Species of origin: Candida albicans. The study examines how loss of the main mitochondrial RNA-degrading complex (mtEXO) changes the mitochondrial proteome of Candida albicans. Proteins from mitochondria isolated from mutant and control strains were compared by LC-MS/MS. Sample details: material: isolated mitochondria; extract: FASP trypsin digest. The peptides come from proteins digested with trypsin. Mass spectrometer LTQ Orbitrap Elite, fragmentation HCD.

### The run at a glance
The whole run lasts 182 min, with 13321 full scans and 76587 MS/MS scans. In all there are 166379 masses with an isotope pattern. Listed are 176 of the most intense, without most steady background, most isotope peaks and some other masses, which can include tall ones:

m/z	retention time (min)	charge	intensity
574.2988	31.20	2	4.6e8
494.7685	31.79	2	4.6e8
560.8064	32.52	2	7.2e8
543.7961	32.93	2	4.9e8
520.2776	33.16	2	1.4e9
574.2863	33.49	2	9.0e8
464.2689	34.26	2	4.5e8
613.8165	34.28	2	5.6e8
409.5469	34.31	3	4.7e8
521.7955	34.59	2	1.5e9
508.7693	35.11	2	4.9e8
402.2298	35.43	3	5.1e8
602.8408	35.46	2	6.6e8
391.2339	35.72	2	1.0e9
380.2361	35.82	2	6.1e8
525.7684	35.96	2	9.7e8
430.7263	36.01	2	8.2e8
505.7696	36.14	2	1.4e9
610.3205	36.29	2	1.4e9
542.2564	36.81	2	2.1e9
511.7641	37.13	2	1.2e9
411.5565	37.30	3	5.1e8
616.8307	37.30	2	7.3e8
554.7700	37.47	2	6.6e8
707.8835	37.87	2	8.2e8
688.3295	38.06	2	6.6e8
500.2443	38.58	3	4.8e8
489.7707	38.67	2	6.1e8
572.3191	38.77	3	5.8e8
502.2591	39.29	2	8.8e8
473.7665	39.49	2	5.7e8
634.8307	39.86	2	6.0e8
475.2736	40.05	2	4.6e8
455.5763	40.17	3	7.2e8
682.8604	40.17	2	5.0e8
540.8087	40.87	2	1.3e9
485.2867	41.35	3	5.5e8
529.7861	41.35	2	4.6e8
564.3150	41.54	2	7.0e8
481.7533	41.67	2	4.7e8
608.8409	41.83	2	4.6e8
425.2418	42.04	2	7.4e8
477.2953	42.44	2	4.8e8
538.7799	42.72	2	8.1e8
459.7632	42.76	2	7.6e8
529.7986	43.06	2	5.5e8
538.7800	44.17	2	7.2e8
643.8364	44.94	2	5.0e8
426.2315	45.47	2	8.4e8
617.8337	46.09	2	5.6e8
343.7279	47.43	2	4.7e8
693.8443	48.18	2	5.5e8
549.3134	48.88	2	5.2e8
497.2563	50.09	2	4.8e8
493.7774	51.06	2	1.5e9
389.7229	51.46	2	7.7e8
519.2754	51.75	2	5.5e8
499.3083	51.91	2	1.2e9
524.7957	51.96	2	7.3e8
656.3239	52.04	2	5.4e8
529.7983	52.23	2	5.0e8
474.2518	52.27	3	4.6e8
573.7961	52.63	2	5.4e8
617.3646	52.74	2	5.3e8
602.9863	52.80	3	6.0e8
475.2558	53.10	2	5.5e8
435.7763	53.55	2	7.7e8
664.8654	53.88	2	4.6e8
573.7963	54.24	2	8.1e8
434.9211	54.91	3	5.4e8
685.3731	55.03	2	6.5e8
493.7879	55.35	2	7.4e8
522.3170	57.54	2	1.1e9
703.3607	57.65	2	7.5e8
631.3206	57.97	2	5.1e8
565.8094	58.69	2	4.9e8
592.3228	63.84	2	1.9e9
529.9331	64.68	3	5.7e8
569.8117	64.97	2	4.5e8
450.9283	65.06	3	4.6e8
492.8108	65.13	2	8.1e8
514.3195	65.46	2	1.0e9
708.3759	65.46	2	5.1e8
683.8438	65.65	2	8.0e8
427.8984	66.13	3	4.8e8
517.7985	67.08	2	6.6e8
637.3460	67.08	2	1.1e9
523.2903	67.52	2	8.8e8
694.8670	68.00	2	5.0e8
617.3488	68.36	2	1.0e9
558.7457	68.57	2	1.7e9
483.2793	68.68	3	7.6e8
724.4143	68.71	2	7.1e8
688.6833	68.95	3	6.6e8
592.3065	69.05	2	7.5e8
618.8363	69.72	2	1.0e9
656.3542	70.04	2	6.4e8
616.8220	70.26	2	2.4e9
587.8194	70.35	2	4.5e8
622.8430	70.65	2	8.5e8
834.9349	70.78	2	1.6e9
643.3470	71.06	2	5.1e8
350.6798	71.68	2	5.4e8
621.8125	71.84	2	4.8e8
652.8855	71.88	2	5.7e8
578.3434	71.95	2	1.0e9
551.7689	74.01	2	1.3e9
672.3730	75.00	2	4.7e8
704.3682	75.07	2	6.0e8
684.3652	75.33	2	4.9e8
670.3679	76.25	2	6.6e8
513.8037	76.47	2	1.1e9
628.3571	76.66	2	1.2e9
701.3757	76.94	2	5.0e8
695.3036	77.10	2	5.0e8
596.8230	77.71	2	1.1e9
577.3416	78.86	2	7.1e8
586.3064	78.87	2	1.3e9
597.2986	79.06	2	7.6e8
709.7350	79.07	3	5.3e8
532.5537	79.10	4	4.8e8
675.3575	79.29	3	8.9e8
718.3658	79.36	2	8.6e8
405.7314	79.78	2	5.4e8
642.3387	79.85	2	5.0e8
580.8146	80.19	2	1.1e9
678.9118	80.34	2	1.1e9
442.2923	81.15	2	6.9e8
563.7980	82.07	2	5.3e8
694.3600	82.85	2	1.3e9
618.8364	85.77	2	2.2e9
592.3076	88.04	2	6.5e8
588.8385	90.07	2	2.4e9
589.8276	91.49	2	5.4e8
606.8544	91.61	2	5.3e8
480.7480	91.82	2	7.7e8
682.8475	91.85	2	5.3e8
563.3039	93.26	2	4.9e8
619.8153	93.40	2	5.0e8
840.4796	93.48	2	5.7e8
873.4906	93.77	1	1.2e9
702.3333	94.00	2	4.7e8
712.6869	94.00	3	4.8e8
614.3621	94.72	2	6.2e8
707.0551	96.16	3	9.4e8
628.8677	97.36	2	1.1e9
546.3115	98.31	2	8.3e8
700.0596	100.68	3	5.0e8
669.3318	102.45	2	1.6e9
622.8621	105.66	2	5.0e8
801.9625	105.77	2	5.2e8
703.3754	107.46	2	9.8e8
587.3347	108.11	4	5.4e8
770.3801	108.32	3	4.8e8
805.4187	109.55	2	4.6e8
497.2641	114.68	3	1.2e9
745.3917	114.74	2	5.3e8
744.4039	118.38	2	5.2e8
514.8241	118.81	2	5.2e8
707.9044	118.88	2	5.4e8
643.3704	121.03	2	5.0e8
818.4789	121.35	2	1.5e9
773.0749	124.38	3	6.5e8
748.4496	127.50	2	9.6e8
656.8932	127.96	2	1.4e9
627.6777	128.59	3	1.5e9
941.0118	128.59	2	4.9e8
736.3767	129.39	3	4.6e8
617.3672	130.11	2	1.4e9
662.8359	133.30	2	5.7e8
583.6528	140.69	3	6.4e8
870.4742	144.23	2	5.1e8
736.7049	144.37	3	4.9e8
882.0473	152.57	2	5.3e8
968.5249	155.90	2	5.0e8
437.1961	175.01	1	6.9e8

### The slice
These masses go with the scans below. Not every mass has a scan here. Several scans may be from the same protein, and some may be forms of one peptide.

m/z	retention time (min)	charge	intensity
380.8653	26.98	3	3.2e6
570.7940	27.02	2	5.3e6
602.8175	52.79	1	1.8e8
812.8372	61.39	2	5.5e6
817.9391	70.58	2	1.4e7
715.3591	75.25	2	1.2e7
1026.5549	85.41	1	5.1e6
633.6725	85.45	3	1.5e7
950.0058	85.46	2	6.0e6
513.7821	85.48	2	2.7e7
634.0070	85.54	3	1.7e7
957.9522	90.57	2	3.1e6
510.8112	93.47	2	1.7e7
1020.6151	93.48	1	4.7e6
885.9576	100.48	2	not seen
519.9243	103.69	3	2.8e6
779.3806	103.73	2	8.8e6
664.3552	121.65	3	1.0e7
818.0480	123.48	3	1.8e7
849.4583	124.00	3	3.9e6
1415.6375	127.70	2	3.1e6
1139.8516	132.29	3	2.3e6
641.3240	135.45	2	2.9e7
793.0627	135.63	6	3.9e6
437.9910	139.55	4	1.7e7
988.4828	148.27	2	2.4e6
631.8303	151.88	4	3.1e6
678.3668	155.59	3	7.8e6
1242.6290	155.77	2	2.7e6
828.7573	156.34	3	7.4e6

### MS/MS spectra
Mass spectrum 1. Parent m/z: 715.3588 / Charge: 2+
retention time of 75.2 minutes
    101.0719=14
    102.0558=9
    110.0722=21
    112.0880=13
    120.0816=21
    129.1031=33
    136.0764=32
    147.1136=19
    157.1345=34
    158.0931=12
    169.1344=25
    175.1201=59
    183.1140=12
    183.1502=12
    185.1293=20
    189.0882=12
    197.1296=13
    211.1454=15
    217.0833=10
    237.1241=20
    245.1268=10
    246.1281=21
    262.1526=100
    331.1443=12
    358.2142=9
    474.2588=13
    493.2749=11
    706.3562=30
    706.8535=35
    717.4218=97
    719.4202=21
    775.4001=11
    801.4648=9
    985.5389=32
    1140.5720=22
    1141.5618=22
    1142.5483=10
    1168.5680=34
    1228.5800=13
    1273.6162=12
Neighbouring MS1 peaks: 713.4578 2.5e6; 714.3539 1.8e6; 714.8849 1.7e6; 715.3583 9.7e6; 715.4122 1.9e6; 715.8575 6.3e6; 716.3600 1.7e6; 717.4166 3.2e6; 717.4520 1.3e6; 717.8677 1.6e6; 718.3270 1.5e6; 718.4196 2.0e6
Possible identities: no reliable match

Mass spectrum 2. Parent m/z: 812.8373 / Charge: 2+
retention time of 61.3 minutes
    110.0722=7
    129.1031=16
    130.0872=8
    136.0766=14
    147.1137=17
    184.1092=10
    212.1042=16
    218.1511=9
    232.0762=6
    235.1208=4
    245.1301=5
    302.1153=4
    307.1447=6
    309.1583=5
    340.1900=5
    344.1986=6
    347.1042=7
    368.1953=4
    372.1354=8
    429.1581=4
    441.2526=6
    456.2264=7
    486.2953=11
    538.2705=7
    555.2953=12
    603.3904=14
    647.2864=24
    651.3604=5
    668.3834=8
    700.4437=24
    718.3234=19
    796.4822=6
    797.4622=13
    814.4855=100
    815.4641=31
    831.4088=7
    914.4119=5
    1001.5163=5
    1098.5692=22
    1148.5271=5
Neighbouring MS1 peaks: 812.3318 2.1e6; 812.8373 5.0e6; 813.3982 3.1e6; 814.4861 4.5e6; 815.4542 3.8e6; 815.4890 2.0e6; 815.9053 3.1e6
Possible identities:
  AC(+57.02)DEPHWSEMYAK with an M+1 precursor (95%)
From: Translation initiation factor eIF4G (TIF4631, A0A1D8PI73)
Fragment assignments:
* 110.07 = immonium H
* 129.10 = y1-H2O+
* 130.09 = y1-NH3+
* 136.08 = immonium Y
* 147.11 = y1+
* 218.15 = y2+
* 232.08 = b2+
* 347.10 = b3+
* 914.41 = y7+
* 1148.53 = y9+

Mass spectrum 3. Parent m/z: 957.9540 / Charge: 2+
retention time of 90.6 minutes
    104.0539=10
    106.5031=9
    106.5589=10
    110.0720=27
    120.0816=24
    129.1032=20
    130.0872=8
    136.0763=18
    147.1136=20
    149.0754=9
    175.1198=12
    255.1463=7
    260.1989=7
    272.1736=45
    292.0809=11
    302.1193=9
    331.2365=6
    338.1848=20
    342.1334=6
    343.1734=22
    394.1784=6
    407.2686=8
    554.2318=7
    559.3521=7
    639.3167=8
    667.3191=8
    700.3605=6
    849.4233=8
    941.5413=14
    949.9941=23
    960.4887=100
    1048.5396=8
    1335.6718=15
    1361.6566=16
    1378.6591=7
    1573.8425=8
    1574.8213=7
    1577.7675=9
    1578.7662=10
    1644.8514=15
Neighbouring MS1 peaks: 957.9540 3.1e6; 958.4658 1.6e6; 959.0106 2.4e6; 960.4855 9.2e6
Possible identities:
  MC(+57.02)TSVSNDITDESITLK with an M+1 precursor (80%)
  other (20%)
From: Translation initiation factor eIF4G (TIF4631, A0A1D8PI73), if the peptide is right
Fragment assignments:
* 104.05 = immonium M
* 129.10 = y1-H2O+
* 130.09 = y1-NH3+
* 147.11 = y1+
* 260.20 = y2+
* 292.08 = b2+
* 1335.67 = y12+

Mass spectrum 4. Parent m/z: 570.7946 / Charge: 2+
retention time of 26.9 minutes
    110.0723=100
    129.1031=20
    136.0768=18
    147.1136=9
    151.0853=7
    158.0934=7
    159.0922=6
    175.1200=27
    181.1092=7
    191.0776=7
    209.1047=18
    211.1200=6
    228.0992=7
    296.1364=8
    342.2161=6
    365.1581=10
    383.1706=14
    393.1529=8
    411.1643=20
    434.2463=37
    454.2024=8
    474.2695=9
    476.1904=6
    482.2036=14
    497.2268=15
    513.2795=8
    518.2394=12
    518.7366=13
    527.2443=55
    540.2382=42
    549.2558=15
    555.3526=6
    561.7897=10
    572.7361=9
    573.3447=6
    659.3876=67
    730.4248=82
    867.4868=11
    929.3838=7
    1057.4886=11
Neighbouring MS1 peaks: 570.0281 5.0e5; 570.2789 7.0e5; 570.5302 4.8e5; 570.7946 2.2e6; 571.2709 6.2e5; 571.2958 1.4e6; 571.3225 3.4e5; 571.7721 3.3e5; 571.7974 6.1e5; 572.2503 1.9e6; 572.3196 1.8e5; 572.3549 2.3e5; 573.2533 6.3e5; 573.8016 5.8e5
Possible identities:
  DGTHASGGVLAR (90%)
From: Translation initiation factor eIF4G (TIF4631, A0A1D8PI73)
Fragment assignments:
* 110.07 = immonium H
* 158.09 = y1-NH3+
* 175.12 = y1+
* 181.11 = internal HA-CO
* 209.10 = internal HA
* 296.14 = internal GTH
* 342.22 = y3-NH3+
* 383.17 = a4+
* 393.15 = b4-H2O+
* 411.16 = b4+
* 434.25 = y9++
* 482.20 = b5+
* 513.28 = y11++
* 561.79 = prec-H2O++
* 659.39 = y7+
* 730.42 = y8+
* 867.49 = y9+

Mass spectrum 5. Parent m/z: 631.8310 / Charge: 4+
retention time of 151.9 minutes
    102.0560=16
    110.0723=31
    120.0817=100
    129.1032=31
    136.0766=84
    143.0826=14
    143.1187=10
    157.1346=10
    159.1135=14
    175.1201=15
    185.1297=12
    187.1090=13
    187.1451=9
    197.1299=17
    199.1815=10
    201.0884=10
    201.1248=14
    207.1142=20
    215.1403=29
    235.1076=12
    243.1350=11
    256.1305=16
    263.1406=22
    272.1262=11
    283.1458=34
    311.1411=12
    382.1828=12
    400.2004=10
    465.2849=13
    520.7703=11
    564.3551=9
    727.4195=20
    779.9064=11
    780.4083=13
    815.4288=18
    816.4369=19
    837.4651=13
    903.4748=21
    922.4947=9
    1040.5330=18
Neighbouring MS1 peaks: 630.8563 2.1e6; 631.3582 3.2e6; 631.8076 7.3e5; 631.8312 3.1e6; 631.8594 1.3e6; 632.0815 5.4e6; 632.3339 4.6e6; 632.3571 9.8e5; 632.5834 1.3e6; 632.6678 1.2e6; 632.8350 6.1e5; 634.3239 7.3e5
Possible identities:
  FYAAEVTLALEYLHSHDIIYR (99%)
From: cAMP-dependent protein kinase (TPK2, A0A1D8PHU1)
Fragment assignments:
* 102.06 = immonium E
* 110.07 = immonium H
* 120.08 = immonium F
* 136.08 = immonium Y
* 143.08 = internal AA
* 157.13 = internal LA-CO
* 175.12 = y1+
* 185.13 = internal LA
* 187.15 = internal TL-CO
* 197.13 = internal TL-H2O
* 201.09 = internal AE
* 201.12 = internal VT
* 207.11 = internal YA-CO
* 215.14 = internal TL
* 235.11 = internal YA
* 243.14 = internal LE
* 272.13 = internal AAE
* 283.15 = a2+
* 311.14 = b2+
* 382.18 = b3+
* 520.77 = y8++
* 564.36 = y4+
* 779.91 = y12++
* 780.41 = y12++ isotope
* 815.43 = y13++
* 816.44 = y6+
* 903.47 = y7+
* 922.49 = y15++
* 1040.53 = y8+

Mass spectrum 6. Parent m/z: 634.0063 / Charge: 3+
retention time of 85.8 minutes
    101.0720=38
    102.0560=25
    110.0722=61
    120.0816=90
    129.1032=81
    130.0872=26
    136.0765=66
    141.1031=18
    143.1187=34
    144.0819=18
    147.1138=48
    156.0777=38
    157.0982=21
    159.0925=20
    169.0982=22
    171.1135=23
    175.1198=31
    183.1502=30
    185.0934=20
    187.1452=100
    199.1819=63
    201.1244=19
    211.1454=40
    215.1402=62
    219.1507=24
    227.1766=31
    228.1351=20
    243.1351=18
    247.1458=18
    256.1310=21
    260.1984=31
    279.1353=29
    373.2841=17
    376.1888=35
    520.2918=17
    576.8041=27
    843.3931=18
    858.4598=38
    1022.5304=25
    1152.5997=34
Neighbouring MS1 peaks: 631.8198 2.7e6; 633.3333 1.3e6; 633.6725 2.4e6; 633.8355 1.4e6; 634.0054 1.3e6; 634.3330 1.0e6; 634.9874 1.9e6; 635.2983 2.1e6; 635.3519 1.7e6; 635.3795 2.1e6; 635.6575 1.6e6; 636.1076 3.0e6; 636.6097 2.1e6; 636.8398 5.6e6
Possible identities:
  VAEDGTILLEPEDIEKK with an M+1 precursor (60%)
  other (40%)
From: Translation initiation factor eIF4G (TIF4631, A0A1D8PI73), if the peptide is right
Fragment assignments:
* 102.06 = immonium E
* 129.10 = y1-H2O+
* 130.09 = y1-NH3+
* 143.12 = a2+
* 147.11 = y1+
* 171.11 = b2+
* 858.46 = y7+

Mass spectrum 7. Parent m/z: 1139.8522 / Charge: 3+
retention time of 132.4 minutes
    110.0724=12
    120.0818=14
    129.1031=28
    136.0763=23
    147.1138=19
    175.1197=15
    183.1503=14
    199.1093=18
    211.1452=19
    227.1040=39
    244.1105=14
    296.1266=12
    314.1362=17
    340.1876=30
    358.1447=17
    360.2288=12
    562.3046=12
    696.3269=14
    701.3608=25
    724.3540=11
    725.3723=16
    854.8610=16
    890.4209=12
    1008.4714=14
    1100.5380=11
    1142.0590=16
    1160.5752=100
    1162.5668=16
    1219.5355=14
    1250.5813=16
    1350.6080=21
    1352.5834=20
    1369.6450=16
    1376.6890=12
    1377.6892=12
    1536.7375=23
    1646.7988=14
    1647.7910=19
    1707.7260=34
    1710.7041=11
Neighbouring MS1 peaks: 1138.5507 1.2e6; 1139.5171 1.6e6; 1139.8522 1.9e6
Possible identities:
  GWTDKLPTNPDGSPLEPEMMSDEYYAMAAAK with an M+2 precursor (90%)
From: Translation initiation factor eIF4G (TIF4631, A0A1D8PI73)
Fragment assignments:
* 129.10 = y1-H2O+
* 136.08 = immonium Y
* 147.11 = y1+
* 244.11 = b2+
* 340.19 = internal PLE
* 358.14 = internal PEM
* 360.23 = y4+
* 562.30 = y6+
* 701.36 = b6+
* 725.37 = y7+
* 1219.54 = y11+
* 1369.65 = b13+
* 1707.73 = y15+

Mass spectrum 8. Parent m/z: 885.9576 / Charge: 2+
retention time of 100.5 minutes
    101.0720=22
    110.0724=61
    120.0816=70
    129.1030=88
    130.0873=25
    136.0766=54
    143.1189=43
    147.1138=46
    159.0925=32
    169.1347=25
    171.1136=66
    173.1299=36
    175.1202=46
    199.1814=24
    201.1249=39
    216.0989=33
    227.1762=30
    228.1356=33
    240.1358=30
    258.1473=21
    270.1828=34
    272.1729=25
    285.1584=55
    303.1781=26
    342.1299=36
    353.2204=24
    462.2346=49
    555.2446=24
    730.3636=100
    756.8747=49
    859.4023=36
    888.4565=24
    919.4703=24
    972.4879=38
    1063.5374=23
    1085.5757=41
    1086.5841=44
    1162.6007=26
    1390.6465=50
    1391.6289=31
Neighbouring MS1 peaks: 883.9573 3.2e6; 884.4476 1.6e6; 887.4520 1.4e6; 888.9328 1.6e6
Possible identities:
  VAEDGTILLEPEDIEK (90%)
From: Translation initiation factor eIF4G (TIF4631, A0A1D8PI73)
Fragment assignments:
* 129.10 = y1-H2O+
* 130.09 = y1-NH3+
* 143.12 = a2+
* 147.11 = y1+
* 171.11 = b2+
* 258.15 = y2-H2O+
* 342.13 = internal PED
* 555.24 = b6-H2O+
* 730.36 = y6+
* 859.40 = y7+
* 972.49 = y8+
* 1085.58 = y9+
* 1086.58 = y9+ isotope

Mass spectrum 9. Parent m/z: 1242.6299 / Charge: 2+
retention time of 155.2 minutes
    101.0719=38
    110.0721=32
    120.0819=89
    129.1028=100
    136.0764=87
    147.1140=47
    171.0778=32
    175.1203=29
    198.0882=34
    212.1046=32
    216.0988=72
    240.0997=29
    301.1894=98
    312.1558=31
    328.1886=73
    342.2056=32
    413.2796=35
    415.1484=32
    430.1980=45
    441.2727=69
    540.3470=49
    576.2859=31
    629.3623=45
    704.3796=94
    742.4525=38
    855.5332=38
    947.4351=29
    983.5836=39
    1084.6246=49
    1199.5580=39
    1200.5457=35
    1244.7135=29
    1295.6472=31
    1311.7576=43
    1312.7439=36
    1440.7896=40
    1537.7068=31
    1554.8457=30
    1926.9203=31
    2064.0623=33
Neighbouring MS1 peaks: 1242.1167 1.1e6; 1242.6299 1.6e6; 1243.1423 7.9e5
Possible identities:
  NTVDPSDDSLENLTQLIQTVGPK (99%)
From: Translation initiation factor eIF4G (TIF4631, A0A1D8PI73)
Fragment assignments:
* 101.07 = immonium Q
* 129.10 = y1-H2O+
* 147.11 = y1+
* 198.09 = b2-H2O+
* 216.10 = b2+
* 301.19 = y3+
* 312.16 = internal VDP
* 415.15 = internal DPSD
* 430.20 = b4+
* 629.36 = y6+
* 742.45 = y7+
* 855.53 = y8+
* 983.58 = y9+
* 1084.62 = y10+
* 1311.76 = y12+
* 1440.79 = y13+

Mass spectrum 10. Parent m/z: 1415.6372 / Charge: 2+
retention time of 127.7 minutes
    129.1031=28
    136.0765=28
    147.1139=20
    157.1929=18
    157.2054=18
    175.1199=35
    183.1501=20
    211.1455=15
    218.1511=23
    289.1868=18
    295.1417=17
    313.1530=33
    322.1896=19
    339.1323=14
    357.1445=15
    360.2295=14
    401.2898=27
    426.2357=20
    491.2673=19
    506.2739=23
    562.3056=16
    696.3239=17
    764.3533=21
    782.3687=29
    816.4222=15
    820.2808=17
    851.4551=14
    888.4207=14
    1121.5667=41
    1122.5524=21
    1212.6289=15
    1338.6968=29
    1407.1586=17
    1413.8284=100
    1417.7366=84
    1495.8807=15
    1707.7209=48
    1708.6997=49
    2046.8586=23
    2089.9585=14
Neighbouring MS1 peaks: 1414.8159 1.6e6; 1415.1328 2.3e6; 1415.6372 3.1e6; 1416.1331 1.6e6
Possible identities:
  LPTNPDGSPLEPEMMSDEYYAMAAAK with an M+2 precursor (90%)
From: Translation initiation factor eIF4G (TIF4631, A0A1D8PI73)
Fragment assignments:
* 129.10 = y1-H2O+
* 136.08 = immonium Y
* 147.11 = y1+
* 183.15 = a2+
* 211.15 = b2+
* 218.15 = y2+
* 289.19 = y3+
* 295.14 = internal PTN-H2O
* 313.15 = internal PTN
* 357.14 = internal PDGS
* 360.23 = y4+
* 426.24 = b4+
* 491.27 = y5+
* 562.31 = y6+
* 764.35 = b8-H2O+
* 782.37 = b8+
* 888.42 = y8+
* 1121.57 = b11+
* 1707.72 = y15+
* 2046.86 = y18+

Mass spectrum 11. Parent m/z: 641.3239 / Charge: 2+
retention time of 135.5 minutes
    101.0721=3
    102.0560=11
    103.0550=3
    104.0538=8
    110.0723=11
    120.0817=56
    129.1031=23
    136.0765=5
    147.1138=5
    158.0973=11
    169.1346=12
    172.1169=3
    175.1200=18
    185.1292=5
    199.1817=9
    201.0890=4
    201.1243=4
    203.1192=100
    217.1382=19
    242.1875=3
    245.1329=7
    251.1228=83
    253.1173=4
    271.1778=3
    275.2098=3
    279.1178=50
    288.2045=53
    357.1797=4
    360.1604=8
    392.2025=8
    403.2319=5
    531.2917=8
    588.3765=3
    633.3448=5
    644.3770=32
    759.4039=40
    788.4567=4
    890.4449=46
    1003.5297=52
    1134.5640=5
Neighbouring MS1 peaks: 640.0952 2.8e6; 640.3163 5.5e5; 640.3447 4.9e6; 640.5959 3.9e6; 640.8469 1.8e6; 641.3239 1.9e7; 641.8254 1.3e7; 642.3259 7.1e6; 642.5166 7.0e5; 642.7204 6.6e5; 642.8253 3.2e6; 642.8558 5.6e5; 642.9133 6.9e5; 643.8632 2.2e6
Possible identities:
  FMLMDLQDLR (99%)
From: Translation initiation factor eIF4G (TIF4631, A0A1D8PI73)
Fragment assignments:
* 101.07 = immonium Q
* 104.05 = immonium M
* 120.08 = immonium F
* 175.12 = y1+
* 217.14 = internal ML-CO
* 245.13 = internal ML
* 251.12 = a2+
* 271.18 = y2-NH3+
* 279.12 = b2+
* 288.20 = y2+
* 357.18 = internal DLQ
* 360.16 = internal LMD
* 392.20 = b3+
* 403.23 = y3+
* 531.29 = y4+
* 644.38 = y5+
* 759.40 = y6+
* 890.44 = y7+
* 1003.53 = y8+
* 1134.56 = y9+

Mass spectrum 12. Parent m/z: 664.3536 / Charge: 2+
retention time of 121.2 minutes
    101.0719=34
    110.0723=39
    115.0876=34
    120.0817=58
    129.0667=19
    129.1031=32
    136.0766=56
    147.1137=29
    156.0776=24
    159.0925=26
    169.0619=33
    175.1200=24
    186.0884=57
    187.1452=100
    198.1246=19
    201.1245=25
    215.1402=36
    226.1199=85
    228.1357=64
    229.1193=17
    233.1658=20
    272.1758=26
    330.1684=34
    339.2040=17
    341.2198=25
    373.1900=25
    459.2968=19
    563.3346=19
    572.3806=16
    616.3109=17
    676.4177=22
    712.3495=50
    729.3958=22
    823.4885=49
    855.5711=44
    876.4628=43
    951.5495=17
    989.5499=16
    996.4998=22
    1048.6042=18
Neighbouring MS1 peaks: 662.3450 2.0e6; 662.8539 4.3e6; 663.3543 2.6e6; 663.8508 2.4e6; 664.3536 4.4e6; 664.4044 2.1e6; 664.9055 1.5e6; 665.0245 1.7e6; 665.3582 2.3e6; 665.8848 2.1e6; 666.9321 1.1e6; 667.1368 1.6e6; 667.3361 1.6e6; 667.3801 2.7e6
Possible identities:
  YDPQFLIQFR with an M+1 precursor (95%)
From: Translation initiation factor eIF4G (TIF4631, A0A1D8PI73)
Fragment assignments:
* 101.07 = immonium Q
* 120.08 = immonium F
* 136.08 = immonium Y
* 175.12 = y1+
* 563.33 = y4+
* 676.42 = y5+
* 823.49 = y6+
* 951.55 = y7+
* 1048.60 = y8+

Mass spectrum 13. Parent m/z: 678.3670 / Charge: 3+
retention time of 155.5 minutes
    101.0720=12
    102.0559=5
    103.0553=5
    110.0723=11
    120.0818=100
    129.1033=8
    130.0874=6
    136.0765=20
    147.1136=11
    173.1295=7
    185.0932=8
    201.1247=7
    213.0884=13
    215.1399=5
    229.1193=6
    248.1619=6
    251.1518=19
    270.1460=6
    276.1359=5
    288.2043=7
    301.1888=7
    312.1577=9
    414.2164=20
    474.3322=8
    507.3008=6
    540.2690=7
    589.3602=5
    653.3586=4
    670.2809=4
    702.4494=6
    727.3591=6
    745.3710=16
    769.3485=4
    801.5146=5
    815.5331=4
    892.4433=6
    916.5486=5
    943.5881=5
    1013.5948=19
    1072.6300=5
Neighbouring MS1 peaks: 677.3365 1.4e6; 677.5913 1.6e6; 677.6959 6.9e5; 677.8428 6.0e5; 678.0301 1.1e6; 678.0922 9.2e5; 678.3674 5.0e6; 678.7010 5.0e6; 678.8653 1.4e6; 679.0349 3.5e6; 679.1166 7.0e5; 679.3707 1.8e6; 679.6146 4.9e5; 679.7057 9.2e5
Possible identities:
  IHYPSFFQPDVIDLLTK (99%)
From: cAMP-dependent protein kinase (TPK2, A0A1D8PHU1)
Fragment assignments:
* 101.07 = immonium Q
* 110.07 = immonium H
* 120.08 = immonium F
* 129.10 = y1-H2O+
* 130.09 = y1-NH3+
* 136.08 = immonium Y
* 147.11 = y1+
* 185.09 = internal PS
* 201.12 = internal ID-CO
* 213.09 = internal PD
* 215.14 = internal LT
* 229.12 = internal ID
* 248.16 = y2+
* 251.15 = b2+
* 276.14 = internal FQ
* 312.16 = internal PDV
* 414.22 = b3+
* 474.33 = y4+
* 507.30 = y9++
* 540.27 = internal PDVID
* 589.36 = y5+
* 653.36 = internal PDVIDL
* 702.45 = y6+
* 727.36 = b6-H2O+
* 745.37 = b6+
* 801.51 = y7+
* 892.44 = b7+
* 916.55 = y8+
* 1013.59 = y9+

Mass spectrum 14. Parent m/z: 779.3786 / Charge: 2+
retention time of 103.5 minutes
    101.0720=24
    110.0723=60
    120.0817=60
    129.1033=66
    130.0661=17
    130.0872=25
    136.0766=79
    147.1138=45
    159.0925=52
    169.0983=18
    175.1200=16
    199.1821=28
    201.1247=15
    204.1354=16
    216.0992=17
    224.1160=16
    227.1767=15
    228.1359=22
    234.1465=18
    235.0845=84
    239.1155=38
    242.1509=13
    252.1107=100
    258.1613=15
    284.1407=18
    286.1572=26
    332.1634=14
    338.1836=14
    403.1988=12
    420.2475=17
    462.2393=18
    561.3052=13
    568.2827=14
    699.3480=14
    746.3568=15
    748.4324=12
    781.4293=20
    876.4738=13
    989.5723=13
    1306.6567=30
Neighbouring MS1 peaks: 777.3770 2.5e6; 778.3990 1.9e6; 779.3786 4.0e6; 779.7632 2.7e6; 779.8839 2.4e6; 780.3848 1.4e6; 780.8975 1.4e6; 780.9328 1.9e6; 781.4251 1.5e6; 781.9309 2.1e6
Possible identities:
  NHPWFSEVVWEK (90%)
From: cAMP-dependent protein kinase (TPK2, A0A1D8PHU1)
Fragment assignments:
* 110.07 = immonium H
* 120.08 = immonium F
* 129.10 = y1-H2O+
* 130.09 = y1-NH3+
* 147.11 = y1+
* 159.09 = immonium W
* 224.12 = a2+
* 235.08 = b2-NH3+
* 252.11 = b2+
* 258.16 = internal VW-CO
* 284.14 = internal PW
* 286.16 = internal VW
* 462.24 = y3+
* 561.31 = y4+
* 746.36 = internal PWFSEV
* 1306.66 = y10+

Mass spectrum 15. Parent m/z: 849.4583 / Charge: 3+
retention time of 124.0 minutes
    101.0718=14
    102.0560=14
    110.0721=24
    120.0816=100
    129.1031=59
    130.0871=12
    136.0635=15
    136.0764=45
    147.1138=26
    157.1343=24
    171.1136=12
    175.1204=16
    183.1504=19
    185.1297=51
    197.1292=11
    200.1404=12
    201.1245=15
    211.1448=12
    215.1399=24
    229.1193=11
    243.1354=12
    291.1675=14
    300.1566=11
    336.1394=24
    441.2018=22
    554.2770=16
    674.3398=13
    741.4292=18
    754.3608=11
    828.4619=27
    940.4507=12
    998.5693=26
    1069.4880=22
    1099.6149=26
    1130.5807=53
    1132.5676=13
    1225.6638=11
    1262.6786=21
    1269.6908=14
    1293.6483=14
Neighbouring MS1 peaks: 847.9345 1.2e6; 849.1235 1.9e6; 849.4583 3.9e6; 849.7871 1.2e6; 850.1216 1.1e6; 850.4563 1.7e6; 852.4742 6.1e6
Possible identities:
  IATPIDDILATKYPETIQGVDGSK with an M+1 precursor (60%)
  other (40%)
From: Translation initiation factor eIF4G (TIF4631, A0A1D8PI73), if the peptide is right
Fragment assignments:
* 101.07 = immonium Q
* 102.06 = immonium E
* 129.10 = y1-H2O+
* 130.09 = y1-NH3+
* 136.08 = immonium Y
* 147.11 = y1+
* 157.13 = a2+
* 185.13 = b2+
* 291.17 = y3+
* 441.20 = internal PIDD
* 1130.58 = y11+
* 1293.65 = y12+

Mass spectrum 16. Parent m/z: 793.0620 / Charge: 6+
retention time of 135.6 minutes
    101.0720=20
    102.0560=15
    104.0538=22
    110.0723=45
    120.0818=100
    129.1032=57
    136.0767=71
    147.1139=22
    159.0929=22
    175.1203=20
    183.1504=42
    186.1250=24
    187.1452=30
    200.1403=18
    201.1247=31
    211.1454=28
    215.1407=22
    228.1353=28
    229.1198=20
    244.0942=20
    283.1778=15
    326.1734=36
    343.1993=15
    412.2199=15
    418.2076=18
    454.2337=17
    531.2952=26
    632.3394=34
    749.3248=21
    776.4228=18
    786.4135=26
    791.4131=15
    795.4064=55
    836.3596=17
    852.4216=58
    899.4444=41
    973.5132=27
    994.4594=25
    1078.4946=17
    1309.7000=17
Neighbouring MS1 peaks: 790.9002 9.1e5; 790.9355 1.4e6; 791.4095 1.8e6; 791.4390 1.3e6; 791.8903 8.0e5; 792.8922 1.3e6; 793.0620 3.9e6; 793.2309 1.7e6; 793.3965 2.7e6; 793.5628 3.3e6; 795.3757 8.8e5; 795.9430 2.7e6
Possible identities: no confident match

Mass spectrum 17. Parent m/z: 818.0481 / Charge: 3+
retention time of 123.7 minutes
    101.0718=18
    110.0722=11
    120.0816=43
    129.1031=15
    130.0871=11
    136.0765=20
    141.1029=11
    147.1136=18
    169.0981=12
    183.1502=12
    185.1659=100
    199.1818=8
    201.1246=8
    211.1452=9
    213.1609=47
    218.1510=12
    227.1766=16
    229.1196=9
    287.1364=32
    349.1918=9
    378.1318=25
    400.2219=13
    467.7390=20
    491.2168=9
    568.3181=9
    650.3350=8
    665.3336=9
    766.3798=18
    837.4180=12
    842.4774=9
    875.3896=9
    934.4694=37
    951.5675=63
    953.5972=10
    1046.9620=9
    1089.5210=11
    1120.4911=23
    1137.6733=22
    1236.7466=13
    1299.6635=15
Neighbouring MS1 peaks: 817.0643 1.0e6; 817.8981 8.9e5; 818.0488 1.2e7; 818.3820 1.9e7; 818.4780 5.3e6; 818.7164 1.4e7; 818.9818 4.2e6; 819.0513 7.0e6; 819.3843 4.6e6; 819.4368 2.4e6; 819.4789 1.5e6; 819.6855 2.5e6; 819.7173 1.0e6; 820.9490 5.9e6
Possible identities: no confident match

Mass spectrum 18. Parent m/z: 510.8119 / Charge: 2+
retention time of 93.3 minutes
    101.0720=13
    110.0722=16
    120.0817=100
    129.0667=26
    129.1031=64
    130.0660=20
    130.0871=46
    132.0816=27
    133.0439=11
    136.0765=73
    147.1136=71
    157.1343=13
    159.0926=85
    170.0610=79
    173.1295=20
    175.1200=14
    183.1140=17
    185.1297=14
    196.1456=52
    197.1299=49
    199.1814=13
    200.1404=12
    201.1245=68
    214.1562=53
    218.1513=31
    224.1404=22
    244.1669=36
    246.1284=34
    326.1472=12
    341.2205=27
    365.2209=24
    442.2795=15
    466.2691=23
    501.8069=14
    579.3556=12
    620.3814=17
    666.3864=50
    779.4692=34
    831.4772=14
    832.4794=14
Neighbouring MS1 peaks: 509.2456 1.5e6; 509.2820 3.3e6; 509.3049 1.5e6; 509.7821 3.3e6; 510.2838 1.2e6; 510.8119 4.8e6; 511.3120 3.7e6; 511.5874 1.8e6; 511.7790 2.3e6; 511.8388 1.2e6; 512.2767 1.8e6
Possible identities:
  QIISLTFAK (99%)
From: Translation initiation factor eIF4G (TIF4631, A0A1D8PI73)
Fragment assignments:
* 101.07 = a1+
* 120.08 = immonium F
* 129.10 = y1-H2O+
* 130.09 = y1-NH3+
* 147.11 = y1+
* 200.14 = y2-H2O+
* 201.12 = y2-NH3+
* 214.16 = a2+
* 218.15 = y2+
* 224.14 = b2-H2O+
* 365.22 = y3+
* 466.27 = y4+
* 501.81 = prec-H2O++
* 579.36 = y5+
* 666.39 = y6+
* 779.47 = y7+

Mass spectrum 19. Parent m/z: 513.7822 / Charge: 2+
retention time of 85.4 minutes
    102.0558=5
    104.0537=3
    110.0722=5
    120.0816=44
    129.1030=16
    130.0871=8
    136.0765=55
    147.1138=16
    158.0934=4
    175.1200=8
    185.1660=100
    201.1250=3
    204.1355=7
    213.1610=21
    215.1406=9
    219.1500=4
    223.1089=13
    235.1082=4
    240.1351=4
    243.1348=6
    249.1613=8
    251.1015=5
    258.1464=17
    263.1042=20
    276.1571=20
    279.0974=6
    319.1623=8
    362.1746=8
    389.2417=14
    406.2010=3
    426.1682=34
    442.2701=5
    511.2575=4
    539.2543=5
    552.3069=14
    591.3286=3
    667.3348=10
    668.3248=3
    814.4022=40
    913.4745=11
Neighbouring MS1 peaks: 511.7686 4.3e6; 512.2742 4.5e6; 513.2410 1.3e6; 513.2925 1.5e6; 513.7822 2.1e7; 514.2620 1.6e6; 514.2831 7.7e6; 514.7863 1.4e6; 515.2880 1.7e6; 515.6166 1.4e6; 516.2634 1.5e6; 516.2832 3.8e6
Possible identities:
  IVFDYIEK (99%)
From: Translation initiation factor eIF4G (TIF4631, A0A1D8PI73)
Fragment assignments:
* 102.06 = immonium E
* 120.08 = immonium F
* 129.10 = y1-H2O+
* 130.09 = y1-NH3+
* 136.08 = immonium Y
* 147.11 = y1+
* 185.17 = a2+
* 213.16 = b2+
* 215.14 = internal IE-CO
* 235.11 = internal FD-CO
* 243.13 = internal IE
* 258.15 = y2-H2O+
* 263.10 = internal FD
* 276.16 = y2+
* 279.10 = internal DY
* 362.17 = internal VFD
* 389.24 = y3+
* 406.20 = internal YIE
* 426.17 = internal FDY
* 539.25 = internal FDYI
* 552.31 = y4+
* 667.33 = y5+
* 814.40 = y6+
* 913.47 = y7+

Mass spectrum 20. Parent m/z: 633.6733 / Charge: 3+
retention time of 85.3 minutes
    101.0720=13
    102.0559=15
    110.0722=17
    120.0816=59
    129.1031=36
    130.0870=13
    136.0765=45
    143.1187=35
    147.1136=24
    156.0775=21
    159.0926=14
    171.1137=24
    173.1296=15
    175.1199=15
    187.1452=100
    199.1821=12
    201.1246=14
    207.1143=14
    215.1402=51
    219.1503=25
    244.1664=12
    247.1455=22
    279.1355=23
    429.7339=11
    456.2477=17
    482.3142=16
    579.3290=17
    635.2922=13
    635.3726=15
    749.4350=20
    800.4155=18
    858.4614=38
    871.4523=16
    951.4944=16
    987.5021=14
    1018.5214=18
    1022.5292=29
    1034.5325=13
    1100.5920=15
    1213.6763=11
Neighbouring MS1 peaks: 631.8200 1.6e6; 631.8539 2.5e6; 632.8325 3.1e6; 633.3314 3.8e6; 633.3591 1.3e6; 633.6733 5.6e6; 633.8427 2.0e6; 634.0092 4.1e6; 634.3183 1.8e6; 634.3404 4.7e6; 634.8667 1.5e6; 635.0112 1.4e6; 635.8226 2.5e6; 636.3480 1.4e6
Relative to scan 8, this peptide measures about 128.10 Da heavier. The peaks in common include that scan's b2+ and y1+. Shifted by that mass: scan 8's y6+ to 858.46 (y7+ here), y7+ to 987.50 (y8+ here), y8+ to 1100.59 (y9+ here), y9+ to 1213.68 (y10+ here).
Possible identities:
  VAEDGTILLEPEDIEKK (90%)
From: Translation initiation factor eIF4G (TIF4631, A0A1D8PI73)
Fragment assignments:
* 102.06 = immonium E
* 129.10 = y1-H2O+
* 130.09 = y1-NH3+
* 143.12 = a2+
* 147.11 = y1+
* 171.11 = b2+
* 429.73 = y7++
* 858.46 = y7+
* 987.50 = y8+
* 1100.59 = y9+
* 1213.68 = y10+

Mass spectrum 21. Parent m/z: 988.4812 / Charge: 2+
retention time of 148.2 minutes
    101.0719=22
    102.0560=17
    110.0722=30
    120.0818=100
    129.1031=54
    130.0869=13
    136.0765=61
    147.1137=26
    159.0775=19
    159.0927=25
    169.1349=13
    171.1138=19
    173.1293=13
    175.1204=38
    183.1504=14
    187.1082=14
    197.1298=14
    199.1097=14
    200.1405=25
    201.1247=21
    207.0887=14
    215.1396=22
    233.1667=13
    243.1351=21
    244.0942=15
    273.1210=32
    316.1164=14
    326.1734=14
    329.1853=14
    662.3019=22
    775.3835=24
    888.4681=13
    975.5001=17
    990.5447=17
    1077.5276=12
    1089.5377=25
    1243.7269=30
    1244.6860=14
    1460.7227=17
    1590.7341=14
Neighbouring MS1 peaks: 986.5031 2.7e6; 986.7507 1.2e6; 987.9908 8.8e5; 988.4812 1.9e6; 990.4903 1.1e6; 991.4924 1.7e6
Possible identities:
  SANLEEELNSLLEQEEK with an M+1 precursor (98%)
From: GTPase-activating protein GYP5 (GYP5, A0A1D8PIQ7)
Fragment assignments:
* 101.07 = immonium Q
* 102.06 = immonium E
* 129.10 = y1-H2O+
* 130.09 = y1-NH3+
* 147.11 = y1+
* 159.08 = b2+
* 273.12 = b3+
* 662.30 = y5+
* 775.38 = y6+
* 888.47 = y7+
* 975.50 = y8+
* 1089.54 = y9+
* 1460.72 = y12+

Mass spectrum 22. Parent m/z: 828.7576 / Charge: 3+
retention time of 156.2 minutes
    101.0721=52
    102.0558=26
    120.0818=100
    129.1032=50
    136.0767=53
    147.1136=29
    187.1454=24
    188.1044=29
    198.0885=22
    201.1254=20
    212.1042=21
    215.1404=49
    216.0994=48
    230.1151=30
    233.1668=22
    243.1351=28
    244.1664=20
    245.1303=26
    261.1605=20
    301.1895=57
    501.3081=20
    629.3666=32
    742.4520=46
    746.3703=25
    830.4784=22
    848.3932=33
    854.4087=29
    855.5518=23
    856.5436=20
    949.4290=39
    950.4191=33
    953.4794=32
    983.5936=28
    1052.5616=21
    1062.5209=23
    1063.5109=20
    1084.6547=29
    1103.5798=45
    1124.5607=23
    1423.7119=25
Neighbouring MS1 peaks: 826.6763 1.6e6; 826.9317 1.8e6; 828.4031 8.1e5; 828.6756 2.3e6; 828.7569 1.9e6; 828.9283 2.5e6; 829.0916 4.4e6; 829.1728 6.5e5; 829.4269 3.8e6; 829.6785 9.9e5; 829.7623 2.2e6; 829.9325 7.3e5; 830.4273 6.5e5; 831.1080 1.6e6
Same neutral mass as scan 9, at another charge. Shared peaks include that scan's b2+, y1+, y3+, y6+, y7+ and y9+.
Possible identities:
  NTVDPSDDSLENLTQLIQTVGPK (90%)
From: Translation initiation factor eIF4G (TIF4631, A0A1D8PI73)
Fragment assignments:
* 101.07 = immonium Q
* 102.06 = immonium E
* 129.10 = y1-H2O+
* 147.11 = y1+
* 188.10 = a2+
* 198.09 = b2-H2O+
* 216.10 = b2+
* 244.17 = y2+
* 301.19 = y3+
* 501.31 = y5+
* 629.37 = y6+
* 742.45 = y7+
* 983.59 = y9+
* 1084.65 = y10+

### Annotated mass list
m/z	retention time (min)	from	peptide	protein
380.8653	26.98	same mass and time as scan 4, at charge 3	DGTHASGGVLAR	Translation initiation factor eIF4G (A0A1D8PI73)
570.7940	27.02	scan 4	DGTHASGGVLAR	Translation initiation factor eIF4G (A0A1D8PI73)
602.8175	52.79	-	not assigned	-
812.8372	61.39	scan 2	AC(+57.02)DEPHWSEMYAK with an M+1 precursor	Translation initiation factor eIF4G (A0A1D8PI73)
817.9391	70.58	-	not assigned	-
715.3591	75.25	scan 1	not assigned	-
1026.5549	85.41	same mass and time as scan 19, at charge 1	IVFDYIEK	Translation initiation factor eIF4G (A0A1D8PI73)
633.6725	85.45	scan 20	VAEDGTILLEPEDIEKK	Translation initiation factor eIF4G (A0A1D8PI73)
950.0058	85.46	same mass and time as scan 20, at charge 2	VAEDGTILLEPEDIEKK	Translation initiation factor eIF4G (A0A1D8PI73)
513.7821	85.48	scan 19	IVFDYIEK	Translation initiation factor eIF4G (A0A1D8PI73)
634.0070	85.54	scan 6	VAEDGTILLEPEDIEKK with an M+1 precursor (uncertain)	Translation initiation factor eIF4G (A0A1D8PI73), if the peptide is right
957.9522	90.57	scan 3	MC(+57.02)TSVSNDITDESITLK with an M+1 precursor (uncertain)	Translation initiation factor eIF4G (A0A1D8PI73), if the peptide is right
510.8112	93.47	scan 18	QIISLTFAK	Translation initiation factor eIF4G (A0A1D8PI73)
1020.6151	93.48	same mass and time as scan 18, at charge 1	QIISLTFAK	Translation initiation factor eIF4G (A0A1D8PI73)
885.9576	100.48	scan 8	VAEDGTILLEPEDIEK	Translation initiation factor eIF4G (A0A1D8PI73)
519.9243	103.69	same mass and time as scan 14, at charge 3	NHPWFSEVVWEK	TPK2
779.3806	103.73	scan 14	NHPWFSEVVWEK	TPK2
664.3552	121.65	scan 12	YDPQFLIQFR with an M+1 precursor	Translation initiation factor eIF4G (A0A1D8PI73)
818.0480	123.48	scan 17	not assigned	-
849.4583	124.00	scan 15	IATPIDDILATKYPETIQGVDGSK with an M+1 precursor (uncertain)	Translation initiation factor eIF4G (A0A1D8PI73), if the peptide is right
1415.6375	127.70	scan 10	LPTNPDGSPLEPEMMSDEYYAMAAAK with an M+2 precursor	Translation initiation factor eIF4G (A0A1D8PI73)
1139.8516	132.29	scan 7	GWTDKLPTNPDGSPLEPEMMSDEYYAMAAAK with an M+2 precursor	Translation initiation factor eIF4G (A0A1D8PI73)
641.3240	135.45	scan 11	FMLMDLQDLR	Translation initiation factor eIF4G (A0A1D8PI73)
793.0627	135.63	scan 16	not assigned	-
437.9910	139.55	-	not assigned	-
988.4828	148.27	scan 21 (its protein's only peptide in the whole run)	SANLEEELNSLLEQEEK with an M+1 precursor	GYP5 (rests on one peptide)
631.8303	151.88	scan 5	FYAAEVTLALEYLHSHDIIYR	TPK2
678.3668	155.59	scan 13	IHYPSFFQPDVIDLLTK	TPK2
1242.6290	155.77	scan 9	NTVDPSDDSLENLTQLIQTVGPK	Translation initiation factor eIF4G (A0A1D8PI73)
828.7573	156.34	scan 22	NTVDPSDDSLENLTQLIQTVGPK	Translation initiation factor eIF4G (A0A1D8PI73)

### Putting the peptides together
- Scans 2, 4, 7, 8, 9, 10, 11, 12, 18, 19, 20 and 22: 11 peptides of Translation initiation factor eIF4G (TIF4631, A0A1D8PI73). These scans cover residues 521-530, 693-709, 747-768, 790-801, 815-845, 879-901, 914-921 and 934-943 of its 1084 residues. Scans 3, 6 and 15 may belong here too.
- Scans 5, 13 and 14: 3 peptides of cAMP-dependent protein kinase (TPK2, A0A1D8PHU1). These scans cover residues 205-225, 315-331 and 353-364 of its 413 residues.